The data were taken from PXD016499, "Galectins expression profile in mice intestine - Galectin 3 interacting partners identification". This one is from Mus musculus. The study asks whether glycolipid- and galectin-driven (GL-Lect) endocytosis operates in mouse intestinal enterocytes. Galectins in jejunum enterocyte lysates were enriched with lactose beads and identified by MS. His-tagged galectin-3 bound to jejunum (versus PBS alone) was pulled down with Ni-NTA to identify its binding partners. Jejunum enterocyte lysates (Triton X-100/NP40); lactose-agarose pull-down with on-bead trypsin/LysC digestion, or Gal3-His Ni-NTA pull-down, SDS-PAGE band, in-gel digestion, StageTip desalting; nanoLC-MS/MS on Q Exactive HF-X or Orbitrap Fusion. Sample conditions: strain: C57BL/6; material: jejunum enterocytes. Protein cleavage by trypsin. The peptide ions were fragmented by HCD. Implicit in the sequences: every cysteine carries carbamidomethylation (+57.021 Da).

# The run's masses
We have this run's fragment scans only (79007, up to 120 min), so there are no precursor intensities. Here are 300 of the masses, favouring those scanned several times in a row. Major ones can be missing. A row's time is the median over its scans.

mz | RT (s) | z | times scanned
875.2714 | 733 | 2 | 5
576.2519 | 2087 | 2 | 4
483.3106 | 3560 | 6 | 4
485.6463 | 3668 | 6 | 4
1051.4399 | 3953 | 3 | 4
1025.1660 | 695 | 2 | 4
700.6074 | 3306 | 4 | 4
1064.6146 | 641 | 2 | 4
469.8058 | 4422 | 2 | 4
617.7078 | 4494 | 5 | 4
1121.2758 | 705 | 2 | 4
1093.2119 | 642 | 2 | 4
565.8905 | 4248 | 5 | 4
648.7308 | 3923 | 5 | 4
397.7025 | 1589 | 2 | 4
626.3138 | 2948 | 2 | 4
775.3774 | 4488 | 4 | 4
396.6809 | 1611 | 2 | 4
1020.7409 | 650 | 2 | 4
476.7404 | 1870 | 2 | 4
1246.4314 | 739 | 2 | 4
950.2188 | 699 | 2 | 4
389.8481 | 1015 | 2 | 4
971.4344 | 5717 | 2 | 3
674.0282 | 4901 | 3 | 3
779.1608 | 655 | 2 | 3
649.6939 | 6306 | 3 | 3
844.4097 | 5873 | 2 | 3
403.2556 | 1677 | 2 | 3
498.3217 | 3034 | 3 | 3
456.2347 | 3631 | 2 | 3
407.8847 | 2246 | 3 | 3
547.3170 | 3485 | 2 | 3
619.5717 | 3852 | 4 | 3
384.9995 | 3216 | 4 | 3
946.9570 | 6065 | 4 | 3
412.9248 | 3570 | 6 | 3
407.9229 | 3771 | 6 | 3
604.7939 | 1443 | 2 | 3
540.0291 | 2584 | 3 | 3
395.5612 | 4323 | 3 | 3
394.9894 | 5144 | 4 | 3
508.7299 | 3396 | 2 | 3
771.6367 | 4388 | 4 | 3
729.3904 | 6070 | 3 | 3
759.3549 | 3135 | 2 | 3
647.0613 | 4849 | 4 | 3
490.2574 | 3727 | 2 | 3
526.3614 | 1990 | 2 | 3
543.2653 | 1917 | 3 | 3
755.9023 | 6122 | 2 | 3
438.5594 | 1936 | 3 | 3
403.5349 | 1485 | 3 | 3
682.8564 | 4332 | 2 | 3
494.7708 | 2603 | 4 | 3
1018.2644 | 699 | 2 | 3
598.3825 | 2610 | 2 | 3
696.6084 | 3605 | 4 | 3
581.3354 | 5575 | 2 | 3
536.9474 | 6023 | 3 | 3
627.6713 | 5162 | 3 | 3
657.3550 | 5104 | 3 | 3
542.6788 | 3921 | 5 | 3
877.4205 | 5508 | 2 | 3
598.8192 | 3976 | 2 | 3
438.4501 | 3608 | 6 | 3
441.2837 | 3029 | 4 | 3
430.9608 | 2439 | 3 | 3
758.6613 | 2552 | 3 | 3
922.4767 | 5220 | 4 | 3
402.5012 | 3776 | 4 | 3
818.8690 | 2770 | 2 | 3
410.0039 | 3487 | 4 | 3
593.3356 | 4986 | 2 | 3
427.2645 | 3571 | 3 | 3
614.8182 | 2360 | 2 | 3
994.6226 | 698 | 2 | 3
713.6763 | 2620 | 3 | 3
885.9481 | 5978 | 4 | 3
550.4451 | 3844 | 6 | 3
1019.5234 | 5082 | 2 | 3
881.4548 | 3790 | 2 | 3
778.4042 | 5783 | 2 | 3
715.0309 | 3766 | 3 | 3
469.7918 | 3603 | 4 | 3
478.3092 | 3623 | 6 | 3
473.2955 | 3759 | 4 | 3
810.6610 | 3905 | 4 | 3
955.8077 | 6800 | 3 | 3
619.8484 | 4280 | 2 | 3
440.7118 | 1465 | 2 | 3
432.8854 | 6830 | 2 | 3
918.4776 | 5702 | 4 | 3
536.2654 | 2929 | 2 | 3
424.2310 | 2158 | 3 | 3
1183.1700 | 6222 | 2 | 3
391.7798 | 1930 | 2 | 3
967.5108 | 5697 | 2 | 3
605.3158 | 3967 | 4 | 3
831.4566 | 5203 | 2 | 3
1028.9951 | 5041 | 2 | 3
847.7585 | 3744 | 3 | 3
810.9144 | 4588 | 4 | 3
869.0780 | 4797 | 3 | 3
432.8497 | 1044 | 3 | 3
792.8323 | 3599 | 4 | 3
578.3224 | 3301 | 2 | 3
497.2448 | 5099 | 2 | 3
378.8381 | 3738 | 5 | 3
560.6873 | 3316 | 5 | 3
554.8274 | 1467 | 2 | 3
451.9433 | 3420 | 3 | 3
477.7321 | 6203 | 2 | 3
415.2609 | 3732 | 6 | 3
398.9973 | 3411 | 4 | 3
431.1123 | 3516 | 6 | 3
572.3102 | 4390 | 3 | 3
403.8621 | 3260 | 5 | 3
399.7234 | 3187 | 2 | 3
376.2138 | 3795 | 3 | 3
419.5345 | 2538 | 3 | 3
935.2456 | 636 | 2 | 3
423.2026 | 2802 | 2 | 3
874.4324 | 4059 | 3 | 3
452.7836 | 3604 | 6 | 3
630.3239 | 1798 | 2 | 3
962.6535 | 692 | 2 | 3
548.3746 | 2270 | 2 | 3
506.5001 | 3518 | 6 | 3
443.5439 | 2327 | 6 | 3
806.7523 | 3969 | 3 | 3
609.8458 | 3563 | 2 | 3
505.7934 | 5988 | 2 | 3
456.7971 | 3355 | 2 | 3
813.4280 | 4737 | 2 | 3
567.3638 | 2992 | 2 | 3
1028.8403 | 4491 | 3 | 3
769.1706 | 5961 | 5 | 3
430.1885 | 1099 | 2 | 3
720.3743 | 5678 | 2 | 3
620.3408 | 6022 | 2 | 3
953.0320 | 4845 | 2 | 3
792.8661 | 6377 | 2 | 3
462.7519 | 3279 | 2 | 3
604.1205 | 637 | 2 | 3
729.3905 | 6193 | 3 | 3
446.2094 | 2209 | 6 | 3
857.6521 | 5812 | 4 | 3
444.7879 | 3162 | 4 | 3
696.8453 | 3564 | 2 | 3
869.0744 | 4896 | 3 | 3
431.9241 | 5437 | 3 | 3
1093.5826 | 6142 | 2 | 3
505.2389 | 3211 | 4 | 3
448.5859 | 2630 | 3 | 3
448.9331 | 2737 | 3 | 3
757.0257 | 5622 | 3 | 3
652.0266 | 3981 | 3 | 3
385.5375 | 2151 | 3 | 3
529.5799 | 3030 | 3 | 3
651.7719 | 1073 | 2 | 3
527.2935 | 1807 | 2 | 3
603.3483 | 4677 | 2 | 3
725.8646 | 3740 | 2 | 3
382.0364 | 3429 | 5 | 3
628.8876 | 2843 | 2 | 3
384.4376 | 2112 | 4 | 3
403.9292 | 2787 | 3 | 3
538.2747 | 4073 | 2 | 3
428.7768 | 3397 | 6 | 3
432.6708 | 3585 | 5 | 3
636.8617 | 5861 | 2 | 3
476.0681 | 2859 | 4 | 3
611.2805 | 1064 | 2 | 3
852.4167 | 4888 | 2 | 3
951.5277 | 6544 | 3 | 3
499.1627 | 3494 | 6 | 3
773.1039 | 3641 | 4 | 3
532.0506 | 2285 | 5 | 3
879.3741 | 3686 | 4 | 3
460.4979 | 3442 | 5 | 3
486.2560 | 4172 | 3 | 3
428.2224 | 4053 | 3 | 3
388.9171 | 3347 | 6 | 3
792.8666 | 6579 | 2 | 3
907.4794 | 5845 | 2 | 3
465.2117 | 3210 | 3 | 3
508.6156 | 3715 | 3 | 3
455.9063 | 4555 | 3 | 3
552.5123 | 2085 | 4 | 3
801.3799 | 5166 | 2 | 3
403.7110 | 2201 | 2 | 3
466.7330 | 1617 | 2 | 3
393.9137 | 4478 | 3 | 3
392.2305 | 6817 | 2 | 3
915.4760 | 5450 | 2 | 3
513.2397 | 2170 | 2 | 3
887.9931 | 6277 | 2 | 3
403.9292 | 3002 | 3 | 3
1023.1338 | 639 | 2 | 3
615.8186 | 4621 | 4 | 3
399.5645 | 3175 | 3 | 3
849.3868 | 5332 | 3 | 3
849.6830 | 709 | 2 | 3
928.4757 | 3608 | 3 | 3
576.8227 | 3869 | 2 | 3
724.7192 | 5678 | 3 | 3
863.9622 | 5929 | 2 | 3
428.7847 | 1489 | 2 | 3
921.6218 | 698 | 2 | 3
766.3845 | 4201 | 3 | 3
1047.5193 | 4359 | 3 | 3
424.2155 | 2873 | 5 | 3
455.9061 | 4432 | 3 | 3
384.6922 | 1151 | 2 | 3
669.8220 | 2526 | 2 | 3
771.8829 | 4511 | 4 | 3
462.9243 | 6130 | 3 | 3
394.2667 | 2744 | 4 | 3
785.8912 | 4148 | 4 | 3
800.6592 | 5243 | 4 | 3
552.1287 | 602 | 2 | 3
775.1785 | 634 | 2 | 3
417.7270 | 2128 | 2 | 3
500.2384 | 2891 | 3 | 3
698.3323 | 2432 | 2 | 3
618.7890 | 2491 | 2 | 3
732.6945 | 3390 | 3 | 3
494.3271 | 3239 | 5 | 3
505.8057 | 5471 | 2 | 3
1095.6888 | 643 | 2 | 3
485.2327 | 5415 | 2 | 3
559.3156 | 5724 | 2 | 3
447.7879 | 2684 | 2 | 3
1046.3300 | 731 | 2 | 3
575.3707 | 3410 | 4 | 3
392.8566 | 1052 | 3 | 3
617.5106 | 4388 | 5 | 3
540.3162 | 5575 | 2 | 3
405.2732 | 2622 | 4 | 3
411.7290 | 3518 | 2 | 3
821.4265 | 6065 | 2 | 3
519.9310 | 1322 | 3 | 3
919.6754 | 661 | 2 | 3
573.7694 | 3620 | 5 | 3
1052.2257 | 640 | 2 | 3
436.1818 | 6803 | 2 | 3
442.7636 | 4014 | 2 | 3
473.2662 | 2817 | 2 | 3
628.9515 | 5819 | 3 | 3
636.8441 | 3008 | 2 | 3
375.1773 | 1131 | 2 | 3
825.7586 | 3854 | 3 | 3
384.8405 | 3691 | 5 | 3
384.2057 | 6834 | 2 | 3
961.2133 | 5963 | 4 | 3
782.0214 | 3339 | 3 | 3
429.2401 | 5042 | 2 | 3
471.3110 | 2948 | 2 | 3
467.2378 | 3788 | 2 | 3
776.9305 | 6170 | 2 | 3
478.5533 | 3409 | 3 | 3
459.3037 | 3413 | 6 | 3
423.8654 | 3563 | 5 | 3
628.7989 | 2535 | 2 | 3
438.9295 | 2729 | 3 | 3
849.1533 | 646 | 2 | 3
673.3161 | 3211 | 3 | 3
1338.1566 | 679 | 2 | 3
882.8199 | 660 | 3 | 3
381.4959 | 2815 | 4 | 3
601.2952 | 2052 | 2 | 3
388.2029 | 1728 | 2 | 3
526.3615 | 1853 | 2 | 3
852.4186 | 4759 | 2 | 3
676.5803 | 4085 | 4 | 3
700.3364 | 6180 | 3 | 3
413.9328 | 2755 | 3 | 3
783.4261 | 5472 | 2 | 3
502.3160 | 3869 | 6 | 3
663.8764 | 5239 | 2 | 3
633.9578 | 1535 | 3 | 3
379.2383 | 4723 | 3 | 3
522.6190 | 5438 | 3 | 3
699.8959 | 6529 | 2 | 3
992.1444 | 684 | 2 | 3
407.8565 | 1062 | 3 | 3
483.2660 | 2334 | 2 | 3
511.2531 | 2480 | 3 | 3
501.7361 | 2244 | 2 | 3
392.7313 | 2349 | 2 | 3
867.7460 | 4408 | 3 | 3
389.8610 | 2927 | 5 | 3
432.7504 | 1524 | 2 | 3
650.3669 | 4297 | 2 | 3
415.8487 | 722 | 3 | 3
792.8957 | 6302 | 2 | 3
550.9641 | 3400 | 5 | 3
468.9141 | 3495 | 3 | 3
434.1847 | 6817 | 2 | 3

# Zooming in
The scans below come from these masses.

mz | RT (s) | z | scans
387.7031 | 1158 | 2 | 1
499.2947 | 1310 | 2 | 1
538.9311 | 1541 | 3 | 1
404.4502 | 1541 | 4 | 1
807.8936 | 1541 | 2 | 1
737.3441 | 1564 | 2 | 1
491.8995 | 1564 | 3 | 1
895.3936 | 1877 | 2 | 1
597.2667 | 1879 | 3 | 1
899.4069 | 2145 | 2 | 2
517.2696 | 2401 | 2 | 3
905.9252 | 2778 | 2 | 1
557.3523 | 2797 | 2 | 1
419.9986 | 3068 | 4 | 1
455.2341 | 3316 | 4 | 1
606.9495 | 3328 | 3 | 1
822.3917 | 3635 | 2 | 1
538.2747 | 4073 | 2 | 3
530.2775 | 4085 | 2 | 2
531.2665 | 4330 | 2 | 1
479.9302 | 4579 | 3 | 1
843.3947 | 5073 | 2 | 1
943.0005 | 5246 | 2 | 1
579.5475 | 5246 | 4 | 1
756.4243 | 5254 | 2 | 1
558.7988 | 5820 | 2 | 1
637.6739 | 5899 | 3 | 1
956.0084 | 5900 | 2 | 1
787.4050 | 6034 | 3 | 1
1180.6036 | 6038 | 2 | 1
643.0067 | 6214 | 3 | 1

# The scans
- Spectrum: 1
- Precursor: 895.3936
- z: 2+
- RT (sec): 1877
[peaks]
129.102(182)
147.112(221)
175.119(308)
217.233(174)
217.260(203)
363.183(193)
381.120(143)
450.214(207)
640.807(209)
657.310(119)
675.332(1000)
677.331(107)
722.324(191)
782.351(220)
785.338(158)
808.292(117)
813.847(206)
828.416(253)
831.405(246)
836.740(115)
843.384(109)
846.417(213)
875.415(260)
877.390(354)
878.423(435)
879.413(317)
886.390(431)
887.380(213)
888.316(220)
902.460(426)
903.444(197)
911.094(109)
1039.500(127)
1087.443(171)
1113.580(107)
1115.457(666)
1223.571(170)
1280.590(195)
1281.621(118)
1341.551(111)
Call: YGCEGPSHGGLPGASSEK
Match confidence: near certain, 99%
Other candidates: nothing close
Ion assignments:
  129.102 y1-H2O
  147.112 y1
  363.183 y3
  381.120 b3
  450.214 y4
  640.807 y14^2
  657.310 y7-H2O
  675.332 y7
  785.338 y16^2
  813.847 y17^2
  828.416 y9-NH3
  886.390 parent-H2O^2
  888.316 b8
  902.460 y10
  1039.500 y11
  1087.443 a11
  1115.457 b11
  1223.571 y13
  1280.590 y14

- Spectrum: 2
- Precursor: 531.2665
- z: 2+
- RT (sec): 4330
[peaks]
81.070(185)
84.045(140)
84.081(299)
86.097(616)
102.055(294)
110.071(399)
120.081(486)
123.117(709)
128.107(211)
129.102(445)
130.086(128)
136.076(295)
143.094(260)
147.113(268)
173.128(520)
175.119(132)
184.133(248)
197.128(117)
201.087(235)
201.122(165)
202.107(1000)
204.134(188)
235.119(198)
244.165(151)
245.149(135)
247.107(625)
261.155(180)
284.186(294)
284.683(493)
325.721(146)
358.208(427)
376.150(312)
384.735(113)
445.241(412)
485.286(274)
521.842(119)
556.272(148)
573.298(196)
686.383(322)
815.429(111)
Call: (fo)-FAELQSPNK
Match confidence: very likely, 85%
Other candidates: none of these (long shot, 15%)
Ion assignments:
  84.045 imm(E-H2O)
  84.081 imm(K-NH3)
  86.097 imm(L/I)
  102.055 imm(E)
  120.081 imm(F)
  129.102 y1-H2O
  130.086 y1-NH3
  147.113 y1
  247.107 b2
  261.155 y2
  358.208 y3
  376.150 b3
  445.241 y4
  556.272 y5-NH3
  573.298 y5
  686.383 y6
  815.429 y7

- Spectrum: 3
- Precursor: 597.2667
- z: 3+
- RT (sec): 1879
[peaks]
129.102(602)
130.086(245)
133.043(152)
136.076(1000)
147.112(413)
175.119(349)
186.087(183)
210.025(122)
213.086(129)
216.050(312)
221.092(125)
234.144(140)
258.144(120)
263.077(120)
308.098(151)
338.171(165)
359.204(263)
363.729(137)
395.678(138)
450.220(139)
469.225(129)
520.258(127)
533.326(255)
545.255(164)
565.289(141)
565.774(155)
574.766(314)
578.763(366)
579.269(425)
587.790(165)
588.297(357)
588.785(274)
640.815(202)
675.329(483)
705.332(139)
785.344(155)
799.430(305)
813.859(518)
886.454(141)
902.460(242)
Same neutral mass as scan 1, in a different charge state and at about the same time. The peaks in common include scan 1's y1, y4, y7, y10, y14^2, y16^2 and y17^2.
Call: YGCEGPSHGGLPGASSEK
Match confidence: near certain, 99%
Other candidates: nothing close
Ion assignments:
  129.102 y1-H2O
  130.086 y1-NH3
  133.043 imm(C(cam))
  136.076 imm(Y)
  147.112 y1
  221.092 b2
  258.144 y2-H2O
  338.171 y7^2
  450.220 y4
  520.258 y11^2
  640.815 y14^2
  675.329 y7
  705.332 y15^2
  785.344 y16^2
  813.859 y17^2
  902.460 y10

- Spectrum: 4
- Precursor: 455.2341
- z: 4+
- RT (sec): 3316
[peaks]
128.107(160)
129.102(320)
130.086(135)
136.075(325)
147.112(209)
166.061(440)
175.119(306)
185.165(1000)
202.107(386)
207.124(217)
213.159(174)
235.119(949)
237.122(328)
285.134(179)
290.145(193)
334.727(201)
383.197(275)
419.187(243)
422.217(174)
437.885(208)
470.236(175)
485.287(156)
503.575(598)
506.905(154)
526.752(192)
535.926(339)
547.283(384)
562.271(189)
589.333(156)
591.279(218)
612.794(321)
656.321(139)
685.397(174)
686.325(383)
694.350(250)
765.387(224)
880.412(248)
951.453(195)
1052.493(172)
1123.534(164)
Call: VIPHFTATADAFKEDR
Match confidence: near certain, 99%
Other candidates: nothing close
Ion assignments:
  175.119 y1
  185.165 a2
  207.124 int. PH-CO
  213.159 b2
  235.119 int. PH
  285.134 int. HF
  290.145 y2
  383.197 y6^2
  419.187 y3
  503.575 y13^3
  526.752 y9^2
  535.926 y14^3
  547.283 y4
  562.271 y10^2
  612.794 y11^2
  686.325 y12^2
  694.350 y5
  765.387 y6
  880.412 y7
  951.453 y8
  1052.493 y9
  1123.534 y10

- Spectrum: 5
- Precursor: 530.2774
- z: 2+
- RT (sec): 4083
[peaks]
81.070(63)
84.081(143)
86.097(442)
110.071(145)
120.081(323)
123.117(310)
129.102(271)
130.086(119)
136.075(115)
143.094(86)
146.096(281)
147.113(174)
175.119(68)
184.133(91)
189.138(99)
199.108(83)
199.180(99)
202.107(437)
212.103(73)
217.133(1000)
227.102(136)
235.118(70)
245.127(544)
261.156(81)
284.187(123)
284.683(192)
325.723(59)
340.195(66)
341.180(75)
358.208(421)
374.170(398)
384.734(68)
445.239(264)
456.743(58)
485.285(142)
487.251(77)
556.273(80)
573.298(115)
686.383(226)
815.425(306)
Compared with scan 2, this peptide measures about 1.98 Da lighter. Recurring here: that scan's y1, y2, y3, y4, y5, y6 and y7. Moved by the same mass: that scan's b2 to 245.127, b3 to 374.170.
Call: (+26)-FAELQSPNK
Match confidence: very likely, 85%
Other candidates: none of these (long shot, 15%)
Ion assignments:
  84.081 imm(K-NH3)
  86.097 imm(L/I)
  120.081 imm(F)
  129.102 y1-H2O
  130.086 y1-NH3
  146.096 a1
  147.113 y1
  212.103 int. PN
  217.133 a2
  245.127 b2
  261.156 y2
  340.195 y3-H2O
  341.180 y3-NH3
  358.208 y3
  374.170 b3
  445.239 y4
  487.251 b4
  556.273 y5-NH3
  573.298 y5
  686.383 y6
  815.425 y7

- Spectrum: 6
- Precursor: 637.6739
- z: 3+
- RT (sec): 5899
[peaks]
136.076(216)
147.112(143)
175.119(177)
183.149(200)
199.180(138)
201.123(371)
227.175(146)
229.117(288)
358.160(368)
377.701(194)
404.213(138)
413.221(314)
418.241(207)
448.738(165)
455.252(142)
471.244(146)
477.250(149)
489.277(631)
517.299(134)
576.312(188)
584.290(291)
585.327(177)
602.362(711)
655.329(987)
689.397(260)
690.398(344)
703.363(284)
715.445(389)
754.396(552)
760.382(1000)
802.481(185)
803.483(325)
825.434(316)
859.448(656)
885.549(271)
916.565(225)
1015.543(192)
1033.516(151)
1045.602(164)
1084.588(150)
Call: (+26)-LSVEEAVAAGVVGGEIQEK
Match confidence: long shot, 30%
Other candidates: none of these (likely, 70%)
Ion assignments:
  147.112 y1
  201.123 int. VE-CO
  229.117 int. VE
  358.160 int. VEE
  404.213 y3
  455.252 b4
  471.244 y9-NH3^2
  517.299 y4
  584.290 b5
  655.329 b6
  703.363 y6
  754.396 b7
  760.382 y7
  825.434 b8
  859.448 y8
  1015.543 y10

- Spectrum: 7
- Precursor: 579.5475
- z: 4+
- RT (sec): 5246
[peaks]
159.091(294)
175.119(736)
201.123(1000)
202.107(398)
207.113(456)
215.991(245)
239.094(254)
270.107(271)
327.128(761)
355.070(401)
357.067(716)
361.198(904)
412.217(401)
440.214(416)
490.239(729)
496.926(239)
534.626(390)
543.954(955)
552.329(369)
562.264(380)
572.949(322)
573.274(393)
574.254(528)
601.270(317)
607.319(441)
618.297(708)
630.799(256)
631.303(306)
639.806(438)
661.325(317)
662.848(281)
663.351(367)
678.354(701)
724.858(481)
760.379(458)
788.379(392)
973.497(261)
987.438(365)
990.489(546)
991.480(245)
Call: LHLNEAVSFSNLSELVDYHK
Match confidence: very likely, 90%
Other candidates: nothing close
Ion assignments:
  562.264 y4
  607.319 b5
  661.325 y5
  663.351 b12^2
  678.354 b6
  990.489 y8

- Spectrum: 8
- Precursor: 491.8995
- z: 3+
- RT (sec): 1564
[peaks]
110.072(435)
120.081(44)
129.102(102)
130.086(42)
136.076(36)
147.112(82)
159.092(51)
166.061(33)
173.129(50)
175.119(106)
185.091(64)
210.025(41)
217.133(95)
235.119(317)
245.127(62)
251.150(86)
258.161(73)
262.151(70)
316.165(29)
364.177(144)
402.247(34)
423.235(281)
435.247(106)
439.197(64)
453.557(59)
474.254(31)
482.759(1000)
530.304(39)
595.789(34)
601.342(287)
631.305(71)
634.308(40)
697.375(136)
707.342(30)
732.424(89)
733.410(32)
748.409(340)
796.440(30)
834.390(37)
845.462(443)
Call: DPADIQAEKEDSR
Match confidence: very likely, 85%
Other candidates: none of these (long shot, 15%)
Ion assignments:
  175.119 y1
  185.091 a2
  245.127 y2-NH3
  262.151 y2
  453.557 y12^3
  595.789 y10^2
  631.305 y11^2
  634.308 y5
  834.390 y7

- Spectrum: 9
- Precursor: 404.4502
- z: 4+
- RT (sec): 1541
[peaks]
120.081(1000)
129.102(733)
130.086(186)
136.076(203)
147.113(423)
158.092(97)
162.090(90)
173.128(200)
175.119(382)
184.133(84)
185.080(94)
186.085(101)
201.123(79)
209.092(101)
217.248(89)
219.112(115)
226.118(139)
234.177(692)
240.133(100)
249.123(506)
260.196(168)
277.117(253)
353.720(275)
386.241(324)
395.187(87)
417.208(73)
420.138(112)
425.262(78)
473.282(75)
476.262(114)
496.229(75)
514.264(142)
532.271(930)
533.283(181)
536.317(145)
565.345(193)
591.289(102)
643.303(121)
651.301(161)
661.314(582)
Call: ANKPQQDCHFTIR
Match confidence: very likely, 90%
Other candidates: nothing close
Ion assignments:
  120.081 imm(F)
  158.092 a2
  175.119 y1
  186.085 b2
  417.208 y6^2
  536.317 y4
  651.301 y10^2

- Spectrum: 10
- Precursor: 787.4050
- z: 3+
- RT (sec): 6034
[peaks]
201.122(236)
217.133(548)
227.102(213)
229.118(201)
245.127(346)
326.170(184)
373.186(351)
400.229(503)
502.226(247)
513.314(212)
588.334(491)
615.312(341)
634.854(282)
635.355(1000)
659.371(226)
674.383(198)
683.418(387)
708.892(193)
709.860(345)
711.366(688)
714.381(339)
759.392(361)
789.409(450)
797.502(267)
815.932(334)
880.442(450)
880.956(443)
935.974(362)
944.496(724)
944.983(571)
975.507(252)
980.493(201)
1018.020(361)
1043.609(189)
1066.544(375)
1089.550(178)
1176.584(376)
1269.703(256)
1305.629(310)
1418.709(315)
Call: LDPFQELVLESNSVDELREK
Match confidence: near certain, 99%
Other candidates: nothing close
Ion assignments:
  201.122 a2
  217.133 int. PF-CO
  229.118 b2
  245.127 int. PF
  326.170 b3
  373.186 int. PFQ
  502.226 int. PFQE
  615.312 int. PFQEL
  674.383 y5
  709.860 y12^2
  711.366 y18^3
  714.381 int. PFQELV
  759.392 y13^2
  789.409 y6
  815.932 y14^2
  935.974 y16-NH3^2
  975.507 y8
  1018.020 y17^2
  1066.544 y18^2
  1089.550 y9
  1176.584 y10
  1305.629 y11
  1418.709 y12

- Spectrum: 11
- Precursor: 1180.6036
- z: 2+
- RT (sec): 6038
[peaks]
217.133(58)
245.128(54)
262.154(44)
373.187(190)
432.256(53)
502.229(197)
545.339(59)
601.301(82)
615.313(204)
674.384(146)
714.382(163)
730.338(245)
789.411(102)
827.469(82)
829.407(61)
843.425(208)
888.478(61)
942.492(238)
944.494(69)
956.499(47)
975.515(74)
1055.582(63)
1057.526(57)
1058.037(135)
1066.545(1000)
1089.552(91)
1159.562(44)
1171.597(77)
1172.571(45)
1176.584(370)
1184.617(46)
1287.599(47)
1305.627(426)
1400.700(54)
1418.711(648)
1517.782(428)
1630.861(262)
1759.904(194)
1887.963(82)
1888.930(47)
The same neutral mass as scan 10, at another charge and at about the same time. The peaks in common include scan 10's y5, y6, y8, y9, y10, y11, y12 and y18^2.
Call: LDPFQELVLESNSVDELREK
Match confidence: near certain, 99%
Other candidates: nothing close
Ion assignments:
  217.133 int. PF-CO
  245.128 int. PF
  373.187 int. PFQ
  432.256 y3
  502.229 int. PFQE
  545.339 y4
  601.301 b5
  615.313 int. PFQEL
  674.384 y5
  714.382 int. PFQELV
  730.338 b6
  789.411 y6
  843.425 b7
  888.478 y7
  942.492 b8
  944.494 y16^2
  975.515 y8
  1055.582 b9
  1058.037 y18-NH3^2
  1066.545 y18^2
  1089.552 y9
  1159.562 y10-NH3
  1171.597 parent-H2O^2
  1176.584 y10
  1184.617 b10
  1305.627 y11
  1400.700 y12-H2O
  1418.711 y12
  1517.782 y13
  1630.861 y14
  1759.904 y15
  1887.963 y16

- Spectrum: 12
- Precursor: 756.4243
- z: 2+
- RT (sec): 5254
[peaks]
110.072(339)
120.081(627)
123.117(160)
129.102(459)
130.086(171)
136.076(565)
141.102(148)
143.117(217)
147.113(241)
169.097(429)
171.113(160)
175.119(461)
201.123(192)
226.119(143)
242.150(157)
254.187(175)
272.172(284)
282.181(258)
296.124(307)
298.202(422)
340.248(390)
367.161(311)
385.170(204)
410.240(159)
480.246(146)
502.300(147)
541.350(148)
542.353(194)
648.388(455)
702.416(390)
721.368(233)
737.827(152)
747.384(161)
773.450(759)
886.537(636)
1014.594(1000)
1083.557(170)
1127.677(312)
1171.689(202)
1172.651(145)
Call: ESPAIQLASLEVVR
Match confidence: near certain, 99%
Other candidates: nothing close
Ion assignments:
  141.102 int. PA-CO
  169.097 int. PA
  175.119 y1
  201.123 int. SL
  242.150 int. IQ
  282.181 int. PAI
  296.124 b3-H2O
  367.161 b4-H2O
  385.170 b4
  410.240 int. PAIQ
  480.246 b5-H2O
  502.300 y4
  648.388 y12^2
  702.416 y6
  773.450 y7
  886.537 y8
  1014.594 y9
  1127.677 y10

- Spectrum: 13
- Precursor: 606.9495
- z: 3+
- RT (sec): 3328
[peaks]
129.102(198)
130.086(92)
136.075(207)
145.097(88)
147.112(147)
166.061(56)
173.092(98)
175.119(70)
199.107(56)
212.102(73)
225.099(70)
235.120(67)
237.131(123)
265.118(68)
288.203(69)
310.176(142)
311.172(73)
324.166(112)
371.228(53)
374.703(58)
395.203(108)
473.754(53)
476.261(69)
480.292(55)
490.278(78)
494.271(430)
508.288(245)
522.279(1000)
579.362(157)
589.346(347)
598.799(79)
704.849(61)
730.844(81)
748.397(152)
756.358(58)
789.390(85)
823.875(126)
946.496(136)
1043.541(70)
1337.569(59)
Call: ATGEGFVEFRNDADYK
Match confidence: very likely, 90%
Other candidates: nothing close
Ion assignments:
  129.102 y1-H2O
  130.086 y1-NH3
  136.075 imm(Y)
  145.097 a2
  147.112 y1
  173.092 b2
  212.102 b3-H2O
  310.176 y2
  730.844 y12^2
  823.875 y14^2

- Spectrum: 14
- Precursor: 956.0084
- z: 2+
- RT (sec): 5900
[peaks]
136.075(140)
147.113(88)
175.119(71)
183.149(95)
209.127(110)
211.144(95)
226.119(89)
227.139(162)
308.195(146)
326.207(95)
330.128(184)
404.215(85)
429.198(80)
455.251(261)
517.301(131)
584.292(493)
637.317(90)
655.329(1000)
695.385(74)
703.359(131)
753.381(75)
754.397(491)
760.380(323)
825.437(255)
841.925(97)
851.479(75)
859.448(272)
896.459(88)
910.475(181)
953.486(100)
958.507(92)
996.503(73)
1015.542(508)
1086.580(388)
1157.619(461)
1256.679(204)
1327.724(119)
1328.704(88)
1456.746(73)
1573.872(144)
Call: (+26)-LSVEEAVAAGVVGGEIQEK
Match confidence: very likely, 90%
Other candidates: nothing close
Ion assignments:
  147.113 y1
  209.127 b2-H2O
  227.139 b2
  308.195 b3-H2O
  326.207 b3
  330.128 int. EEA
  404.215 y3
  429.198 int. VEEA
  455.251 b4
  517.301 y4
  584.292 b5
  637.317 b6-H2O
  655.329 b6
  703.359 y6
  754.397 b7
  760.380 y7
  825.437 b8
  859.448 y8
  896.459 b9
  953.486 b10
  958.507 y9
  1015.542 y10
  1086.580 y11
  1157.619 y12
  1256.679 y13
  1327.724 y14
  1456.746 y15

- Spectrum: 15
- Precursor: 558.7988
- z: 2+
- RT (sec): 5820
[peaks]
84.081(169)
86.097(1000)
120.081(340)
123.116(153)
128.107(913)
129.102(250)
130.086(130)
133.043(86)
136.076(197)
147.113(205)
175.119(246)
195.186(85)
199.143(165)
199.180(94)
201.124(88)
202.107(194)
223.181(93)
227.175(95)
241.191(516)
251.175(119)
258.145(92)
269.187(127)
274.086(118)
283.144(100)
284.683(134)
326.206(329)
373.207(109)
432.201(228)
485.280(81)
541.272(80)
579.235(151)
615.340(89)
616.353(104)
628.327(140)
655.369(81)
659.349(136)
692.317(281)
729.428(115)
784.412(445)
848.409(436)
Call: (ac)-LLGVLM(ox)PCR
Match confidence: likely, 75%
Other candidates: none of these (long shot, 25%)
Ion assignments:
  86.097 imm(L/I)
  128.107 a1
  133.043 imm(C(cam))
  175.119 y1
  241.191 a2
  251.175 b2-H2O
  269.187 b2
  326.206 b3
  432.201 y3
  579.235 y4
  692.317 y5
  784.412 y7-CH4SO
  848.409 y7

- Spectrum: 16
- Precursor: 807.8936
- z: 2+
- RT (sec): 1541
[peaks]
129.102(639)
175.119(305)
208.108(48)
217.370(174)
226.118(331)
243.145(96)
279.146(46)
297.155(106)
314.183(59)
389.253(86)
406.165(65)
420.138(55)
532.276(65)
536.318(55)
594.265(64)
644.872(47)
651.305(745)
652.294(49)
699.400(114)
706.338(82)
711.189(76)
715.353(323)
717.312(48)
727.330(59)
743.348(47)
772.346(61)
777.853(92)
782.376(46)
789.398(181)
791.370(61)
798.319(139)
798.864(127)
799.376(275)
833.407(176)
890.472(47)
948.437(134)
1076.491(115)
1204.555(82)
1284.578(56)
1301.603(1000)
The same neutral mass as scan 9, at another charge and at about the same time. The peaks in common include that scan's y1, y4 and y10^2.
Call: ANKPQQDCHFTIR
Match confidence: near certain, 99%
Other candidates: nothing close
Ion assignments:
  175.119 y1
  226.118 int. PQ
  243.145 int. NK
  297.155 b3-NH3
  314.183 b3
  389.253 y3
  536.318 y4
  594.265 y9-NH3^2
  651.305 y10^2
  715.353 y11^2
  782.376 b7
  799.376 parent-NH3^2
  833.407 y6
  948.437 y7
  1076.491 y8
  1204.555 y9
  1284.578 y10-NH3
  1301.603 y10

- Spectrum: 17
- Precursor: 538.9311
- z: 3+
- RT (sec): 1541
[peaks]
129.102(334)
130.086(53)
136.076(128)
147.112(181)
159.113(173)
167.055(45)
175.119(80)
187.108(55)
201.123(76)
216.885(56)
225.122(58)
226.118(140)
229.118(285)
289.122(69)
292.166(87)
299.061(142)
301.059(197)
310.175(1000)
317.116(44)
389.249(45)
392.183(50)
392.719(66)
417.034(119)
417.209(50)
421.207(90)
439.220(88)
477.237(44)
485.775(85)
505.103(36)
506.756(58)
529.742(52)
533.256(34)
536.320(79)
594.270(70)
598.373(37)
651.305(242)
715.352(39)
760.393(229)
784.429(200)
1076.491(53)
The same neutral mass as scan 9, in a different charge state and at about the same time. Recurring here: that scan's y1, y4, y6^2 and y10^2.
Call: ANKPQQDCHFTIR
Match confidence: very likely, 90%
Other candidates: nothing close
Ion assignments:
  175.119 y1
  389.249 y3
  417.209 y6^2
  477.237 y11^3
  529.742 y8-H2O^2
  533.256 parent-NH3^3
  536.320 y4
  594.270 y9-NH3^2
  651.305 y10^2
  715.352 y11^2
  1076.491 y8

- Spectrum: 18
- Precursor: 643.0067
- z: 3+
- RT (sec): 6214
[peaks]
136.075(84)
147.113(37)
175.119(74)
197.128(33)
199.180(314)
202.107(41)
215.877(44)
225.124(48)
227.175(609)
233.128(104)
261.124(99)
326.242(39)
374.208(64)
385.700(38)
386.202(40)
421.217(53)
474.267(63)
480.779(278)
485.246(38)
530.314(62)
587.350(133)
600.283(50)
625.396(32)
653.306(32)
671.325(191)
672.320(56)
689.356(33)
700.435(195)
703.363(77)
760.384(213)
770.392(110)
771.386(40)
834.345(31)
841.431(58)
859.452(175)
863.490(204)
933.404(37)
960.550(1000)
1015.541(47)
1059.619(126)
Compared with scan 14, the neutral mass is about 16.00 Da heavier. Shared peaks include that scan's y1, y6, y7, y8 and y10. Moved by the same mass: that scan's b5 to 600.283, b6 to 671.325, b7 to 770.392, b8 to 841.431.
Call: (ac)-LSVEEAVAAGVVGGEIQEK
Match confidence: very likely, 85%
Other candidates: none of these (long shot, 15%)
Ion assignments:
  147.113 y1
  225.124 b2-H2O
  386.202 y3-H2O
  600.283 b5
  671.325 b6
  703.363 y6
  760.384 y7
  770.392 b7
  841.431 b8
  859.452 y8
  1015.541 y10

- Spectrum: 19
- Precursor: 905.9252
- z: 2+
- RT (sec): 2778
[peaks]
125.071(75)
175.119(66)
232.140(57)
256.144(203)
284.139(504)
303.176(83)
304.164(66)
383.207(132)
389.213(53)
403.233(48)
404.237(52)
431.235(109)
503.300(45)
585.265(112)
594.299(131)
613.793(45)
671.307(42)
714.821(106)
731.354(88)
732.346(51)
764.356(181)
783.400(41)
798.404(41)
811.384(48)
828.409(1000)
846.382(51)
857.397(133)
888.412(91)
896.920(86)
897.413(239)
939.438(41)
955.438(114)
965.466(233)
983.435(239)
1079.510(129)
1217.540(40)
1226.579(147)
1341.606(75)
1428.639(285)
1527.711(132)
Call: PWVSDFNHPHYQAGR
Match confidence: near certain, 99%
Other candidates: nothing close
Ion assignments:
  175.119 y1
  232.140 y2
  256.144 a2
  284.139 b2
  303.176 y3
  383.207 b3
  431.235 y4
  585.265 b5
  594.299 y5
  613.793 y10^2
  671.307 y11^2
  714.821 y12^2
  731.354 y6
  764.356 y13^2
  811.384 y7-NH3
  828.409 y7
  846.382 b7
  857.397 y14^2
  896.920 parent-H2O^2
  897.413 parent-NH3^2
  955.438 a8
  965.466 y8
  983.435 b8
  1079.510 y9
  1217.540 b10
  1226.579 y10
  1341.606 y11
  1428.639 y12
  1527.711 y13

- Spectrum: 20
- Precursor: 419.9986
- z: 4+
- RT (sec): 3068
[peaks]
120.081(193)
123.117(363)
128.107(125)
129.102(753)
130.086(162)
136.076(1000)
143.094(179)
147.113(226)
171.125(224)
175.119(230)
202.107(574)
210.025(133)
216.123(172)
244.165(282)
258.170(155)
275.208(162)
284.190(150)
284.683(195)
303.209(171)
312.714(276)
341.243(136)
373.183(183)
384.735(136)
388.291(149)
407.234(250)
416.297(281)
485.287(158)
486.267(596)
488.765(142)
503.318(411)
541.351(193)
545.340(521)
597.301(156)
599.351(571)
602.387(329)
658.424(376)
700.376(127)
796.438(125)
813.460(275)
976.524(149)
Call: KYHISALYVVDLKK
Match confidence: near certain, 99%
Other candidates: nothing close
Ion assignments:
  129.102 y1-H2O
  130.086 y1-NH3
  136.076 imm(Y)
  147.113 y1
  275.208 y2
  388.291 y3
  407.234 b7^2
  488.765 b8^2
  503.318 y4
  602.387 y5
  700.376 b6
  796.438 b7-NH3
  813.460 b7
  976.524 b8

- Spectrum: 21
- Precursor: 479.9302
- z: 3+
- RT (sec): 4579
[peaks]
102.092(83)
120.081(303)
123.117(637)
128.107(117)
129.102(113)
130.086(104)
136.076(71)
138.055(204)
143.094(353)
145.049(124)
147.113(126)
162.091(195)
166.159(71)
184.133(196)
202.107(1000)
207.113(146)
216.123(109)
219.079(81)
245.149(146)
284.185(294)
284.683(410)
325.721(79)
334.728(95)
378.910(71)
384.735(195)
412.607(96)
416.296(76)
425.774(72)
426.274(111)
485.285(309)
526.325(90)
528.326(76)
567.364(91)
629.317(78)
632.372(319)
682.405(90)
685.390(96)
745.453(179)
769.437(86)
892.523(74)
Call: AM(ox)VDLFLSELRK
Match confidence: near certain, 99%
Other candidates: nothing close
Ion assignments:
  120.081 imm(F)
  129.102 y1-H2O
  130.086 y1-NH3
  147.113 y1
  219.079 b2
  416.296 y3
  632.372 y5
  745.453 y6
  892.523 y7

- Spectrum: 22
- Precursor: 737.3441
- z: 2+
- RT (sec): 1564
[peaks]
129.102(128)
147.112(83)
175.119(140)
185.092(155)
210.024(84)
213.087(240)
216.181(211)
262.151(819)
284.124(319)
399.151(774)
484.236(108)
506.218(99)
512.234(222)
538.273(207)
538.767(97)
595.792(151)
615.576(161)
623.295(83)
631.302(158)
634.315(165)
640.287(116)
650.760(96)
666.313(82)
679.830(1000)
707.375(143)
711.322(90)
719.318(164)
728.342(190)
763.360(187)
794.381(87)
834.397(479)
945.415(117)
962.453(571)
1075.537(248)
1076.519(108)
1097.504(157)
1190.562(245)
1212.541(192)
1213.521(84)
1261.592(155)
The same neutral mass as scan 8, at another charge and at about the same time. Shared peaks include that scan's y1, y2, y5, y7, y10^2 and y11^2.
Call: DPADIQAEKEDSR
Match confidence: near certain, 99%
Other candidates: nothing close
Ion assignments:
  175.119 y1
  185.092 a2
  213.087 b2
  262.151 y2
  284.124 b3
  399.151 b4
  506.218 y4
  512.234 b5
  538.273 y9^2
  595.792 y10^2
  631.302 y11^2
  634.315 y5
  640.287 b6
  679.830 y12^2
  711.322 b7
  728.342 parent-H2O^2
  763.360 y6
  834.397 y7
  945.415 y8-NH3
  962.453 y8
  1075.537 y9
  1097.504 b10
  1190.562 y10
  1212.541 b11
  1261.592 y11

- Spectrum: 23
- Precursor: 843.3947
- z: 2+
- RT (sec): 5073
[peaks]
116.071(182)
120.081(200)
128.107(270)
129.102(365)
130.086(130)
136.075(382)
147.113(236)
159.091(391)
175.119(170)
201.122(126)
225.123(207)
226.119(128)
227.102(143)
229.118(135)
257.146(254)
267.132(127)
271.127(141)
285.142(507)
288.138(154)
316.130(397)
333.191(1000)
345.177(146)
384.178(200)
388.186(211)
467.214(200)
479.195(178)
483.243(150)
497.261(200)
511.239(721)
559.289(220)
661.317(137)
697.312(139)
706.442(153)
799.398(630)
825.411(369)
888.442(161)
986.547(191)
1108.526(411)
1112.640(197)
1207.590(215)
Call: (ac)-LCYVGYNIEQEQK
Match confidence: very likely, 85%
Other candidates: none of these (long shot, 15%)
Ion assignments:
  128.107 a1
  129.102 y1-H2O
  130.086 y1-NH3
  136.075 imm(Y)
  147.113 y1
  288.138 a2
  316.130 b2
  479.195 b3
  661.317 y5
  888.442 y7
  1108.526 y9
  1207.590 y10

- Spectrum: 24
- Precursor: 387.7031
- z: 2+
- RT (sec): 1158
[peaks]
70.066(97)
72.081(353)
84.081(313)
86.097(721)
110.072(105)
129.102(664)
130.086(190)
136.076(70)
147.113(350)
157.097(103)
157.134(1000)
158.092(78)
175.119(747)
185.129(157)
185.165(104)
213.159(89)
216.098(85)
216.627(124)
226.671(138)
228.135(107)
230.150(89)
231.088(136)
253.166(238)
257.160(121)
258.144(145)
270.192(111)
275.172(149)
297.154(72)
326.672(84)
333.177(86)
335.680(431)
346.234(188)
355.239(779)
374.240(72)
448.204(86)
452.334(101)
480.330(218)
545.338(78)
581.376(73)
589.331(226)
Call: VGAVN(deam)ADK
Match confidence: likely, 80%
Other candidates: none of these (long shot, 20%)
Ion assignments:
  72.081 imm(V)
  84.081 imm(K-NH3)
  129.102 a2
  130.086 y1-NH3
  147.113 y1
  157.097 b2
  228.135 b3
  333.177 y3
  448.204 y4

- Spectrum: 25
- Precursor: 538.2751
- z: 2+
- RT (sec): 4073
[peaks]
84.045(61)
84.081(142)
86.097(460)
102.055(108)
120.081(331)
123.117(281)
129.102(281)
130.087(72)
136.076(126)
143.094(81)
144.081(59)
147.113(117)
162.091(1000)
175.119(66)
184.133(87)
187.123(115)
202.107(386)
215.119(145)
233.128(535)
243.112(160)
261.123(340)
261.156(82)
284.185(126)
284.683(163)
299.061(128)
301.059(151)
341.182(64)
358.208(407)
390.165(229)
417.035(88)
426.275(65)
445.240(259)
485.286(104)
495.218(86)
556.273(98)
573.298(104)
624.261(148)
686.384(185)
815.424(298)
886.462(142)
Relative to scan 2, the neutral mass is about 14.02 Da heavier. Shared peaks include that scan's y1, y2, y3, y4, y5, y6 and y7. Shifted by that mass: that scan's b2 to 261.123, b3 to 390.165.
Call: (ac)-FAELQSPNK
Match confidence: very likely, 85%
Other candidates: none of these (long shot, 15%)
Ion assignments:
  84.045 imm(E-H2O)
  84.081 imm(K-NH3)
  86.097 imm(L/I)
  102.055 imm(E)
  120.081 imm(F)
  129.102 y1-H2O
  130.087 y1-NH3
  147.113 y1
  162.091 a1
  233.128 a2
  243.112 b2-H2O
  261.123 b2
  261.156 y2
  341.182 y3-NH3
  358.208 y3
  390.165 b3
  445.240 y4
  556.273 y5-NH3
  573.298 y5
  686.384 y6
  815.424 y7
  886.462 y8

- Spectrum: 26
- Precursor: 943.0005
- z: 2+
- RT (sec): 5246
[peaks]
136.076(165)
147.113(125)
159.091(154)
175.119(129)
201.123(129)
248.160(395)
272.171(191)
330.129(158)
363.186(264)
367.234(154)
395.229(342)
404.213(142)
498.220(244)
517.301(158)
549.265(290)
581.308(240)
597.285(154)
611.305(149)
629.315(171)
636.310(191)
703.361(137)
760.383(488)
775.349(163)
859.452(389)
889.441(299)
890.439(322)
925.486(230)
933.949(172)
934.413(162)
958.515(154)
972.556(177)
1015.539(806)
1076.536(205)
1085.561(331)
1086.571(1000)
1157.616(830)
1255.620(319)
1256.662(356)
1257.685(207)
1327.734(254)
Relative to scan 14, this peptide measures about 26.02 Da lighter. The peaks in common include scan 14's y4, y6, y7, y8, y9, y10, y11 and y12. Moved by the same mass: that scan's b2 to 201.123, b6 to 629.315.
Call: LSVEEAVAAGVVGGEIQEK
Match confidence: near certain, 99%
Other candidates: nothing close
Ion assignments:
  147.113 y1
  201.123 b2
  330.129 int. EEA
  404.213 y3
  517.301 y4
  611.305 b6-H2O
  629.315 b6
  703.361 y6
  760.383 y7
  859.452 y8
  958.515 y9
  1015.539 y10
  1086.571 y11
  1157.616 y12

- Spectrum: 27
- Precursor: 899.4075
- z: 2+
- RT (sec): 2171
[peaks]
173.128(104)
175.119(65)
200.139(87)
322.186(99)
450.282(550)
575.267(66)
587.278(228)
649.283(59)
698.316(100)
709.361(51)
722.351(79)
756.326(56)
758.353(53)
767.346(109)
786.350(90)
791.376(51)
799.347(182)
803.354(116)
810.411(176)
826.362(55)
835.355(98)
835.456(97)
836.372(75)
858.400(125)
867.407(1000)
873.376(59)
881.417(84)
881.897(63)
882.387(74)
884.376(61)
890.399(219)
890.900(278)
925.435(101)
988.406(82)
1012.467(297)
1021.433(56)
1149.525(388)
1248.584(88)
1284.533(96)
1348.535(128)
Call: SLSDM(ox)VHSDTSGDFRK
Match confidence: near certain, 99%
Other candidates: nothing close
Ion assignments:
  173.128 a2
  450.282 y3
  575.267 y10^2
  649.283 b6
  698.316 y12^2
  709.361 y6
  758.353 a7
  767.346 y14-CH4SO^2
  786.350 b7
  799.347 y14^2
  810.411 y7
  826.362 b15^2
  867.407 parent-CH4SO^2
  873.376 b8
  890.399 parent-H2O^2
  890.900 parent-NH3^2
  925.435 y8
  988.406 b9
  1012.467 y9
  1149.525 y10
  1248.584 y11
  1284.533 b13-CH4SO
  1348.535 b13

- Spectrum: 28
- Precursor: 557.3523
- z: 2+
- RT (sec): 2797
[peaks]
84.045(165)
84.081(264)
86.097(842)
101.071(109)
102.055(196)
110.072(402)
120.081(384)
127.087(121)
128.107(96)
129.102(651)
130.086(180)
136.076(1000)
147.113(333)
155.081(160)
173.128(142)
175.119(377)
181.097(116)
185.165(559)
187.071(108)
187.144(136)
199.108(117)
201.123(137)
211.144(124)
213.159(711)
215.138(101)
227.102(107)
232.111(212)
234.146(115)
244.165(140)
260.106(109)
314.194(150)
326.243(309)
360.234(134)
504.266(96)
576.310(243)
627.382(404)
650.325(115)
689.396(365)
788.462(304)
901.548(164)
Call: VLIVITDGRK
Match confidence: near certain, 99%
Other candidates: nothing close
Ion assignments:
  84.081 imm(K-NH3)
  86.097 imm(L/I)
  129.102 y1-H2O
  130.086 y1-NH3
  147.113 y1
  185.165 a2
  213.159 b2
  326.243 b3
  360.234 y3
  576.310 y5
  689.396 y6
  788.462 y7
  901.548 y8

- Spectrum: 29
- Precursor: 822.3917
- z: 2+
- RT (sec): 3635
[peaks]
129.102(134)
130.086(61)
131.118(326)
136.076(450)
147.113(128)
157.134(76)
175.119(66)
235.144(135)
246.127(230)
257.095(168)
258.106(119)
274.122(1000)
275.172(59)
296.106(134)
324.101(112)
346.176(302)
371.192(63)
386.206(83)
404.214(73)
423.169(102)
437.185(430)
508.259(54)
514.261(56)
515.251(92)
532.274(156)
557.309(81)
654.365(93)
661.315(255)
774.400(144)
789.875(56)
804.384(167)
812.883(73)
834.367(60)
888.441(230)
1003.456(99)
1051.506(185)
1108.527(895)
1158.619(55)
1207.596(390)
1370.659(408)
Relative to scan 23, this peptide measures about 42.01 Da lighter. Shared peaks include scan 23's y1, y5, y7, y9 and y10. Shifted by that mass: scan 23's b2 to 274.122, b3 to 437.185.
Call: LCYVGYNIEQEQK
Match confidence: near certain, 99%
Other candidates: nothing close
Ion assignments:
  129.102 y1-H2O
  130.086 y1-NH3
  136.076 imm(Y)
  147.113 y1
  246.127 a2
  274.122 b2
  275.172 y2
  296.106 int. CY-CO
  324.101 int. CY
  371.192 int. IEQ
  386.206 y3-H2O
  404.214 y3
  423.169 int. CYV
  437.185 b3
  514.261 y4-H2O
  515.251 y4-NH3
  532.274 y4
  661.315 y5
  774.400 y6
  888.441 y7
  1051.506 y8
  1108.527 y9
  1207.596 y10
  1370.659 y11

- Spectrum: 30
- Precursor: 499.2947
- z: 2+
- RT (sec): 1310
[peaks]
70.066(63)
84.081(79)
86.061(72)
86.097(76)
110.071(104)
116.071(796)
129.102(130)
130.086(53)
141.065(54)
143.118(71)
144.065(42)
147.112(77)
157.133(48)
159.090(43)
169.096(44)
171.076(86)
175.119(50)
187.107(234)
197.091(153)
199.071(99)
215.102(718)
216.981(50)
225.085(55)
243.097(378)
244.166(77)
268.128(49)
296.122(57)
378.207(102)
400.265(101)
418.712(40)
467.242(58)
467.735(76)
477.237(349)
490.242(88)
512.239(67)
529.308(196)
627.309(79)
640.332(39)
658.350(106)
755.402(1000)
Call: KPPTSSRPK
Match confidence: very likely, 90%
Other candidates: nothing close
Ion assignments:
  70.066 imm(P)
  84.081 imm(K-NH3)
  129.102 y1-H2O
  130.086 y1-NH3
  147.112 y1
  244.166 y2
  378.207 y7-NH3^2
  400.265 y3
  658.350 y6-NH3
  755.402 y7-NH3

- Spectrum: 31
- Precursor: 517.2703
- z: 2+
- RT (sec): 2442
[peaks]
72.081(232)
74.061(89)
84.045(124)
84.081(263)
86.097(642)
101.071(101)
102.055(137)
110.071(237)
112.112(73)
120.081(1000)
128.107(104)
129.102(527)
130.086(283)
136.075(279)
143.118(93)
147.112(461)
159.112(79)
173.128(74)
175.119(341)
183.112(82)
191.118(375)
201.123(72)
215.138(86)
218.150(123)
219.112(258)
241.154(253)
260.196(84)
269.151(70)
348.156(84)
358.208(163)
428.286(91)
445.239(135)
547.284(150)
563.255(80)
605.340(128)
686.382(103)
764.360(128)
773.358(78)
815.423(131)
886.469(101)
Against scan 5, the neutral mass is about 26.01 Da lighter. The peaks in common include scan 5's y1, y3, y4, y6 and y7. Moved by the same mass: scan 5's b2 to 219.112, b3 to 348.156.
Call: FAELQSPNK
Match confidence: near certain, 99%
Other candidates: nothing close
Ion assignments:
  84.045 imm(E-H2O)
  84.081 imm(K-NH3)
  86.097 imm(L/I)
  101.071 imm(Q)
  102.055 imm(E)
  120.081 imm(F)
  129.102 y1-H2O
  130.086 y1-NH3
  147.112 y1
  191.118 a2
  219.112 b2
  348.156 b3
  358.208 y3
  445.239 y4
  686.382 y6
  815.423 y7
  886.469 y8

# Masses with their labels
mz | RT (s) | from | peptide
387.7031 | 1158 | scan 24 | VGAVN(deam)ADK (uncertain)
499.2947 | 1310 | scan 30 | KPPTSSRPK
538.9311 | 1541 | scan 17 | ANKPQQDCHFTIR
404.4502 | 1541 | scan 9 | ANKPQQDCHFTIR
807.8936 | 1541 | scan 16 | ANKPQQDCHFTIR
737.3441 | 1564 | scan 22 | DPADIQAEKEDSR
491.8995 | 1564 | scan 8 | DPADIQAEKEDSR
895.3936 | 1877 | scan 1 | YGCEGPSHGGLPGASSEK
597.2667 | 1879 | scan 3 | YGCEGPSHGGLPGASSEK
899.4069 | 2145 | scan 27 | SLSDM(ox)VHSDTSGDFRK
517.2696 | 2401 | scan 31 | FAELQSPNK
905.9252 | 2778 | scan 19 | PWVSDFNHPHYQAGR
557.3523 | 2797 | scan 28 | VLIVITDGRK
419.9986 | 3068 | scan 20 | KYHISALYVVDLKK
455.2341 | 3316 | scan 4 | VIPHFTATADAFKEDR
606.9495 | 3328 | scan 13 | ATGEGFVEFRNDADYK
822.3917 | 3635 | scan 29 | LCYVGYNIEQEQK
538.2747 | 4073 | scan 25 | (ac)-FAELQSPNK
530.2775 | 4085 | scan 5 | (+26)-FAELQSPNK
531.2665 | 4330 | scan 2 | (fo)-FAELQSPNK
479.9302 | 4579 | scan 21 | AM(ox)VDLFLSELRK
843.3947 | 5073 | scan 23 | (ac)-LCYVGYNIEQEQK
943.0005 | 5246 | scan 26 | LSVEEAVAAGVVGGEIQEK
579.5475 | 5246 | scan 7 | LHLNEAVSFSNLSELVDYHK
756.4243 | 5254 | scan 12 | ESPAIQLASLEVVR
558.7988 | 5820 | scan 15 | (ac)-LLGVLM(ox)PCR (uncertain)
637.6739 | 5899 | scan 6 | (+26)-LSVEEAVAAGVVGGEIQEK (only a guess)
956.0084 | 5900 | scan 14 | (+26)-LSVEEAVAAGVVGGEIQEK
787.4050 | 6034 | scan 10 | LDPFQELVLESNSVDELREK
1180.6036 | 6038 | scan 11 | LDPFQELVLESNSVDELREK
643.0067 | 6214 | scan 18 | (ac)-LSVEEAVAAGVVGGEIQEK